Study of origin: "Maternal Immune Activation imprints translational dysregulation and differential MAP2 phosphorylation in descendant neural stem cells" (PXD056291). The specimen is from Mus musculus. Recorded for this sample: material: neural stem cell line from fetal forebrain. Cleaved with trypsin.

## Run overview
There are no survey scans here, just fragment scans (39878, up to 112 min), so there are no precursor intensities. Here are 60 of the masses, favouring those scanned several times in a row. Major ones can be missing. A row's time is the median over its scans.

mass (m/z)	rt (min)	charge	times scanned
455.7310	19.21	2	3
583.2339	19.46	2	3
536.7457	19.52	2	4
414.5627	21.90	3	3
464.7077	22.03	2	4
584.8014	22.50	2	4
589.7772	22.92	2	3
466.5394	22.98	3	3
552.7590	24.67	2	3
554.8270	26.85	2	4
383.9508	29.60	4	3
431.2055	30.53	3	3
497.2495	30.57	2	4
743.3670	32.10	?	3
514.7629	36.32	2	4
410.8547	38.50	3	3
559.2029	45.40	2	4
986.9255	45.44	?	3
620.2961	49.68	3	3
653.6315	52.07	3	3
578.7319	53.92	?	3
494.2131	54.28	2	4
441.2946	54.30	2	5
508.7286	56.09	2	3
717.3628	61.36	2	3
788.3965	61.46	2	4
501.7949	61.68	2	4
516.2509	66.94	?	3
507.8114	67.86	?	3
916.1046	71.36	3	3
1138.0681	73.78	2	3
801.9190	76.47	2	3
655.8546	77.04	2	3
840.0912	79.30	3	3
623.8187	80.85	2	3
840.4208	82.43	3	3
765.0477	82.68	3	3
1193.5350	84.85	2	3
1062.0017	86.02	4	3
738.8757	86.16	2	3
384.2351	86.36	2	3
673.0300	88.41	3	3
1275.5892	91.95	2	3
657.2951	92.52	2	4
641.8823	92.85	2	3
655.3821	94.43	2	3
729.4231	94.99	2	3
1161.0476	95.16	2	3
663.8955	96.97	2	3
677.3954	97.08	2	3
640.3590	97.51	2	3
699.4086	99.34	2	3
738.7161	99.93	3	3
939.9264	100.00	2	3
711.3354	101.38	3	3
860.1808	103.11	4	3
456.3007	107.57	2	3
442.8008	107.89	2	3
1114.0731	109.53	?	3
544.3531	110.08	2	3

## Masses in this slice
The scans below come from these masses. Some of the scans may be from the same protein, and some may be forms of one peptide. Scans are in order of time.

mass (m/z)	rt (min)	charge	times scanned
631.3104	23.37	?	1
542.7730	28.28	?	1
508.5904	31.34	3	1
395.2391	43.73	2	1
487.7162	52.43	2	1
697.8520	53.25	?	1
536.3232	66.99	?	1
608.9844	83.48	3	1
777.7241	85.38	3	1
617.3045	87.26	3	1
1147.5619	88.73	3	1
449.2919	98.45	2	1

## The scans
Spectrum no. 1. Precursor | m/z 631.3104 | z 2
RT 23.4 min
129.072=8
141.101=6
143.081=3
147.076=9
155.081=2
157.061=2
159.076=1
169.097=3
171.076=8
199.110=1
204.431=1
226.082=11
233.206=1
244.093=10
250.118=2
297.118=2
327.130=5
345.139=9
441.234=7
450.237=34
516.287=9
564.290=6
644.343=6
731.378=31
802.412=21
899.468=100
Peptide call: SSSTPASQNNLR
How sure: highly likely, 90%
Ions assigned: PA-CO internal at 141.101; a2 at 147.076; b2-H2O at 157.061; AS internal at 159.076; PA internal at 169.097; b3-H2O at 244.093; b4-H2O at 345.139; y8-H2O++ at 441.234; y8++ at 450.237; y4 at 516.287; y5 at 644.343; y6 at 731.378; y7 at 802.412; y8 at 899.468

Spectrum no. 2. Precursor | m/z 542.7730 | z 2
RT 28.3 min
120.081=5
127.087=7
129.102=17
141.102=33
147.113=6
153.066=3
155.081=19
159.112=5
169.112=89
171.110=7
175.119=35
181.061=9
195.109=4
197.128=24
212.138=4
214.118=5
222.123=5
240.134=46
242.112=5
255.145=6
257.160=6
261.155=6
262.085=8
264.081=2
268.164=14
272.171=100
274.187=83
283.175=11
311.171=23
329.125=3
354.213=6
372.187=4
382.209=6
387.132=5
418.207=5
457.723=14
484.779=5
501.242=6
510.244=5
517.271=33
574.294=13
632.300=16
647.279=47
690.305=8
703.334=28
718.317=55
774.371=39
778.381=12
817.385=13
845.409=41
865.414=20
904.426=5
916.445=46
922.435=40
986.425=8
Peptide call: APAAAADAGDVR
How sure: almost certain, 99%
Ions assigned: a2 at 141.102; y1 at 175.119; a3 at 212.138; AAA internal at 214.118; b3-H2O at 222.123; b3 at 240.134; y2-NH3 at 257.160; y2 at 274.187; a4 at 283.175; b4 at 311.171; a5 at 354.213; y3-NH3 at 372.187; b5 at 382.209; y5 at 517.271; y6 at 632.300; y7 at 703.334; y8 at 774.371; y9 at 845.409; y10 at 916.445

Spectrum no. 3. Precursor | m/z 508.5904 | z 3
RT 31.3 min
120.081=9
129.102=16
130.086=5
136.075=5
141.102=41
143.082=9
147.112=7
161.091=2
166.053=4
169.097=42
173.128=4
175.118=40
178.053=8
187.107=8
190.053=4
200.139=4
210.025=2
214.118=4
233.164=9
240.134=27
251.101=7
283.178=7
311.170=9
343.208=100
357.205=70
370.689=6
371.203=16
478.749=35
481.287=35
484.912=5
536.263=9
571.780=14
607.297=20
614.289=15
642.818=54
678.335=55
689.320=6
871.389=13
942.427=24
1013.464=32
Against scan 2, the neutral mass is about 439.22 Da heavier. Shared peaks include scan 2's b3, b4 and y1.
Peptide call: APAAAADAGDVRDPAR
How sure: almost certain, 99%
Ions assigned: a2 at 141.102; AA internal at 143.082; b2 at 169.097; y1 at 175.118; AAA internal at 214.118; b3 at 240.134; a4 at 283.178; b4 at 311.170; y3 at 343.208; y6++ at 357.205; DVR internal at 371.203; y9++ at 478.749; y15+++ at 484.912; y10++ at 536.263; y11++ at 571.780; y12++ at 607.297; y13++ at 642.818; y14++ at 678.335

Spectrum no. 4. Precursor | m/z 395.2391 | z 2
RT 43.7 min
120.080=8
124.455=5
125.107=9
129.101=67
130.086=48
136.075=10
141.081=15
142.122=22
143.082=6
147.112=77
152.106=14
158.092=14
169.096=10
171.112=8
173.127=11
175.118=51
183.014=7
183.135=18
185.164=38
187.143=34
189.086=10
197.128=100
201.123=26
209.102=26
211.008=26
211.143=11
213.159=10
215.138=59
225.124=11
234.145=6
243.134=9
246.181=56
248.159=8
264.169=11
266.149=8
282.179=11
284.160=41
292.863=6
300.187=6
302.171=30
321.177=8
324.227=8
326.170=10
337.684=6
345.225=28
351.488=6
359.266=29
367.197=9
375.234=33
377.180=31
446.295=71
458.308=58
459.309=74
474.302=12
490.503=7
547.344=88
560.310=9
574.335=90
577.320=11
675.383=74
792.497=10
Peptide call: ELTSLVK
How sure: almost certain, 99%
Ions assigned: y1-H2O at 129.101; y1-NH3 at 130.086; y1 at 147.112; a2 at 215.138; b2-H2O at 225.124; b2 at 243.134; y2 at 246.181; LTS-H2O internal at 284.160; LTS internal at 302.171; b3-H2O at 326.170; y3 at 359.266; y4 at 446.295; y5 at 547.344

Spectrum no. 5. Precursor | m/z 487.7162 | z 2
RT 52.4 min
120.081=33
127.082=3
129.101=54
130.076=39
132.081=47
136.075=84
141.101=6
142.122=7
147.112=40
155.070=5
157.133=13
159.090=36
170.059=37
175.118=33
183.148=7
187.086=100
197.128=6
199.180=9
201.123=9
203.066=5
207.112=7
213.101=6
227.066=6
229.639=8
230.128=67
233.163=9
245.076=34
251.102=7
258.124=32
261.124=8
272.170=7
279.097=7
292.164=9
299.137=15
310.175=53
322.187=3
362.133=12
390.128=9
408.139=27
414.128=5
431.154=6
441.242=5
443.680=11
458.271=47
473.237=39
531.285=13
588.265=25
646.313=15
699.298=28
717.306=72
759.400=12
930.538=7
Peptide call: AWEDYYK
How sure: almost certain, 99%
Ions assigned: y1-H2O at 129.101; imm Y at 136.075; y1 at 147.112; imm W at 159.090; ED-H2O internal at 227.066; a2 at 230.128; ED internal at 245.076; DY-CO internal at 251.102; b2 at 258.124; DY internal at 279.097; y2-H2O at 292.164; y2 at 310.175; EDY-H2O internal at 390.128; EDY internal at 408.139; WED internal at 431.154; y6-NH3++ at 443.680; y3 at 473.237; y4 at 588.265; y5-H2O at 699.298; y5 at 717.306

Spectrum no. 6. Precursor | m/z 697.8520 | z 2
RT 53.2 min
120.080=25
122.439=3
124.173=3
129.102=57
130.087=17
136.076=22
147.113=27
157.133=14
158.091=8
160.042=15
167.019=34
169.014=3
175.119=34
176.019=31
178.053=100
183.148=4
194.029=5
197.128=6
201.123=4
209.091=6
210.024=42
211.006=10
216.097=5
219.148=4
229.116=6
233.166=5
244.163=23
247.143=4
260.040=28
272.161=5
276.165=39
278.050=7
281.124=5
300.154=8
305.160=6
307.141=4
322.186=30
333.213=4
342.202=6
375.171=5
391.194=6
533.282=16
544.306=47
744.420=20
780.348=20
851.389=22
Peptide call: KDFMESLPNSVK
How sure: highly likely, 90%
Ions assigned: imm F at 120.080; y1-H2O at 129.102; y1-NH3 at 130.087; y1 at 147.113; y3 at 333.213; b3 at 391.194; y5 at 544.306; y7 at 744.420; b7 at 851.389

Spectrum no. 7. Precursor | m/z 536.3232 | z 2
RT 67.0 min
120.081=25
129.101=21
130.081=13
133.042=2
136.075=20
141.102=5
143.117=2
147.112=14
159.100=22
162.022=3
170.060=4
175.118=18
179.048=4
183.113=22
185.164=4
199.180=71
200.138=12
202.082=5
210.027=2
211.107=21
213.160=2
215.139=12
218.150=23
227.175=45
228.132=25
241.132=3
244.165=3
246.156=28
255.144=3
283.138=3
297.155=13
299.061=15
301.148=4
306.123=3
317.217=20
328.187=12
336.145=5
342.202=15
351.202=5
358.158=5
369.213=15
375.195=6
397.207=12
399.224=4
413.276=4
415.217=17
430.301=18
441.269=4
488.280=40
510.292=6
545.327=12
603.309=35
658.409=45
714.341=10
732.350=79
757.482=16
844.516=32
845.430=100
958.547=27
Peptide call: INSVLDIVAK
How sure: almost certain, 99%
Ions assigned: y1-H2O at 129.101; y1 at 147.112; a2 at 200.138; b2-NH3 at 211.107; y2 at 218.150; b2 at 228.132; NSV-H2O internal at 283.138; b3-H2O at 297.155; NSV internal at 301.148; y3 at 317.217; VLD internal at 328.187; LDI internal at 342.202; b4-NH3 at 397.207; DIVA internal at 399.224; y4-NH3 at 413.276; SVLD internal at 415.217; y4 at 430.301; VLDI internal at 441.269; b5-NH3 at 510.292; y5 at 545.327; y6 at 658.409; y7 at 757.482; y8 at 844.516; y9 at 958.547

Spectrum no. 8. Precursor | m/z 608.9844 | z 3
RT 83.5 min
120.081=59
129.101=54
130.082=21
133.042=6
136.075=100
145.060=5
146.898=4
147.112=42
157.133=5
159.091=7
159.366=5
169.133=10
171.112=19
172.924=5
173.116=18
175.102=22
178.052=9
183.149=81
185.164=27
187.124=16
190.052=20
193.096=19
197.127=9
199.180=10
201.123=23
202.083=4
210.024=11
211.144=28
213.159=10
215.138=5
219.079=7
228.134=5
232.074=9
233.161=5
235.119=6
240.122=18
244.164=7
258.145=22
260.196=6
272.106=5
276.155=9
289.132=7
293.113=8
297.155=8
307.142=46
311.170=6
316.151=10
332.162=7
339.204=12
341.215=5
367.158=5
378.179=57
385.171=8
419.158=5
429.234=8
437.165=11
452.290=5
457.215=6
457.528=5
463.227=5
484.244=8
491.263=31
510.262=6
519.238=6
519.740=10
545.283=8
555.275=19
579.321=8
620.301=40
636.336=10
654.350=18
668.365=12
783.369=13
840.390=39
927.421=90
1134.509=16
Peptide call: IGLSVSEVISGYEIAC(cam)K
How sure: almost certain, 99%
Ions assigned: y1-H2O at 129.101; imm C(cam) at 133.042; imm Y at 136.075; y1 at 147.112; b2 at 171.112; GLS internal at 258.145; y2-H2O at 289.132; y2 at 307.142; VSE internal at 316.151; y3 at 378.179; SEVI internal at 429.234; SGYE internal at 437.165; y4 at 491.263; y5 at 620.301; b7-H2O at 668.365; y6 at 783.369; y7 at 840.390; y8 at 927.421

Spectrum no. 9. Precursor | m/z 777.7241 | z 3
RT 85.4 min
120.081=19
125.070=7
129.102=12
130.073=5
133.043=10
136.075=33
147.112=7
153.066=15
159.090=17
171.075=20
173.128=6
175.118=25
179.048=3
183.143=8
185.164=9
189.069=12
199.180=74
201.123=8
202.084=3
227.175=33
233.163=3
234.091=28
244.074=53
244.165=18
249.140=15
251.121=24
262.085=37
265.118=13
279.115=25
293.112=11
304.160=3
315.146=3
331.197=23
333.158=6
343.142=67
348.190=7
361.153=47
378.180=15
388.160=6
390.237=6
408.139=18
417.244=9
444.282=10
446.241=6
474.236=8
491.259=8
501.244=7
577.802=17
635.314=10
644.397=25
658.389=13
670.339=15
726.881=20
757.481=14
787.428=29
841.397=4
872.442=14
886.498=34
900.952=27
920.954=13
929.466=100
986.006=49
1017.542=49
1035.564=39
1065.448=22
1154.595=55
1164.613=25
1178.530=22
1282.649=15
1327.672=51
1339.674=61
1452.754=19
Peptide call: C(cam)TVIGGSGFLGQHMVEQLLER
How sure: almost certain, 99%
Ions assigned: imm F at 120.081; a1 at 133.043; TV-CO internal at 173.128; y1 at 175.118; LL-CO internal at 199.180; TV internal at 201.123; LL internal at 227.175; a2 at 234.091; b2-H2O at 244.074; b2 at 262.085; y2 at 304.160; a3 at 333.158; b3-H2O at 343.142; b3 at 361.153; y3 at 417.244; a4 at 446.241; b4 at 474.236; y9++ at 577.802; y5 at 658.389; y11++ at 670.339; y12++ at 726.881; y6 at 787.428; y15++ at 872.442; y7 at 886.498; y16++ at 900.952; y17-NH3++ at 920.954; y17++ at 929.466; y18++ at 986.006; y8 at 1017.542; y9 at 1154.595; y10 at 1282.649; y11 at 1339.674; y12 at 1452.754

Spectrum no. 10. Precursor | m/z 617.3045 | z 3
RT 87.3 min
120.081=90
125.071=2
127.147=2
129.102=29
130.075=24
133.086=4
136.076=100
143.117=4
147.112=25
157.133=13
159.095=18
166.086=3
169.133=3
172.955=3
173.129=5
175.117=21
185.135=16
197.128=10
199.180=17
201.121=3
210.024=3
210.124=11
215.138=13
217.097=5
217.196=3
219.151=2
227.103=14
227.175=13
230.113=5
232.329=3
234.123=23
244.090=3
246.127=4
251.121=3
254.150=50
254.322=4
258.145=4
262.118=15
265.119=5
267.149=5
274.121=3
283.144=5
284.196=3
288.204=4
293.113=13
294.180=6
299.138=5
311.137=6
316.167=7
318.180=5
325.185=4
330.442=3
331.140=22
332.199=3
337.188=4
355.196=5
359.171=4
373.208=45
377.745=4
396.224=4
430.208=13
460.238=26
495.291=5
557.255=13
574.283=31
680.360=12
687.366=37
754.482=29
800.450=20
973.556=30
Peptide call: NFSVFYYEILNSPEK
How sure: almost certain, 99%
Ions assigned: imm F at 120.081; y1-H2O at 129.102; imm Y at 136.076; y1 at 147.112; IL-CO internal at 199.180; PE internal at 227.103; IL internal at 227.175; a2 at 234.123; y2-H2O at 258.145; b2 at 262.118; YE-CO internal at 265.119; FY-CO internal at 283.144; YE internal at 293.113; FY internal at 311.137; b3-H2O at 331.140; y3-H2O at 355.196; y3 at 373.208; b4-H2O at 430.208; y4 at 460.238; y5-NH3 at 557.255; y5 at 574.283; y6 at 687.366; y7 at 800.450

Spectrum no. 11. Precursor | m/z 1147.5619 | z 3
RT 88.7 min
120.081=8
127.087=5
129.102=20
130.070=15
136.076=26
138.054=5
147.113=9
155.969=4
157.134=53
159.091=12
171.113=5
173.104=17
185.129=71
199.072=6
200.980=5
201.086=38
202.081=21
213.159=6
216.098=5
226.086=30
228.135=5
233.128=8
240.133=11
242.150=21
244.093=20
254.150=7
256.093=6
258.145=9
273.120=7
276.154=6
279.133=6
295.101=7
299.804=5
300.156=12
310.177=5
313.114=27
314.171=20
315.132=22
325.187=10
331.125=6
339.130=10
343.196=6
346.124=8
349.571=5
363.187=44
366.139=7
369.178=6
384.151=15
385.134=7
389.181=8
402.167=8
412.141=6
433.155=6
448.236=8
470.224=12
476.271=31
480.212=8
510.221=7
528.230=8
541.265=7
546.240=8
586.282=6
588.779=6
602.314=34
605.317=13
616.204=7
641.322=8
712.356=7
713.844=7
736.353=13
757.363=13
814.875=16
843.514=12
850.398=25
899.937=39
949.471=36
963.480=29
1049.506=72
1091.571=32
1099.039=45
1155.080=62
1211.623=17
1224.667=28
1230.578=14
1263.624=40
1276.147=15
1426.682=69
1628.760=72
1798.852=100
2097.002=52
Peptide call: LAENSASSEELLVAEVGISDYGDKLNMELSEK
How sure: almost certain, 99%
Ions assigned: y1-H2O at 129.102; y2-NH3++ at 130.070; imm Y at 136.076; y1 at 147.113; a2 at 157.134; VA internal at 171.113; b2 at 185.129; AE internal at 201.086; NS internal at 202.081; LV internal at 213.159; EN-CO internal at 216.098; LN internal at 228.135; EN internal at 244.093; y2-H2O at 258.145; NSA internal at 273.120; y2 at 276.154; VAE internal at 300.156; ENS-H2O internal at 313.114; b3 at 314.171; AEN internal at 315.132; ENS internal at 331.125; SEE internal at 346.124; y3 at 363.187; SSEE internal at 433.155; y4 at 476.271; b6 at 586.282; y5 at 605.317; y12++ at 713.844; y6 at 736.353; y14++ at 814.875; y7 at 850.398; y16++ at 899.937; y17++ at 949.471; y8 at 963.480; y19++ at 1049.506; y9 at 1091.571; y20++ at 1099.039; b24-H2O++ at 1230.578; y11 at 1263.624; y12 at 1426.682; y14 at 1628.760; y16 at 1798.852

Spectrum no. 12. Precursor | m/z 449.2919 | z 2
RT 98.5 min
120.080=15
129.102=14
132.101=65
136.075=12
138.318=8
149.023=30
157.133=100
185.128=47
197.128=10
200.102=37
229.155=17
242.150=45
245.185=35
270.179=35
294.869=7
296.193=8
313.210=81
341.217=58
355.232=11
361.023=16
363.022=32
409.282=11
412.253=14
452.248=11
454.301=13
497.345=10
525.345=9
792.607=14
Peptide call: ALGVLAQLI
How sure: almost certain, 99%
Ions assigned: y1 at 132.101; a2 at 157.133; b2 at 185.128; AQ internal at 200.102; b3 at 242.150; y2 at 245.185; LGV internal at 270.179; b4 at 341.217; y3-H2O at 355.232; VLAQ internal at 412.253; b5 at 454.301

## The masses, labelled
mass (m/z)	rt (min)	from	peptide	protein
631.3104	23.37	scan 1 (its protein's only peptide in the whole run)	SSSTPASQNNLR	Arl2bp (rests on one peptide)
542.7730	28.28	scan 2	APAAAADAGDVR	Uncharacterized protein C1orf198 homolog (Q8C3W1)
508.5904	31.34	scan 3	APAAAADAGDVRDPAR	Uncharacterized protein C1orf198 homolog (Q8C3W1)
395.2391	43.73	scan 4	ELTSLVK	Sap18
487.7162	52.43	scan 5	AWEDYYK	Fubp3
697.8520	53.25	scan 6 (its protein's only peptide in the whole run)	KDFMESLPNSVK	Nap1l5 (rests on one peptide)
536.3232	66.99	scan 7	INSVLDIVAK	Rftn2
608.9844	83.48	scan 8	IGLSVSEVISGYEIAC(cam)K	Cct8
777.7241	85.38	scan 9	C(cam)TVIGGSGFLGQHMVEQLLER	Nsdhl
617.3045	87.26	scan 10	NFSVFYYEILNSPEK	Ywhaz (or a close relative)
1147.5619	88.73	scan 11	LAENSASSEELLVAEVGISDYGDKLNMELSEK	Erp29
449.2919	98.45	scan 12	ALGVLAQLI	Cs

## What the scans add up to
- Scans 2 and 3: 2 peptides of Uncharacterized protein C1orf198 homolog (Q8C3W1). These scans cover residues 79-94 of its 322 residues.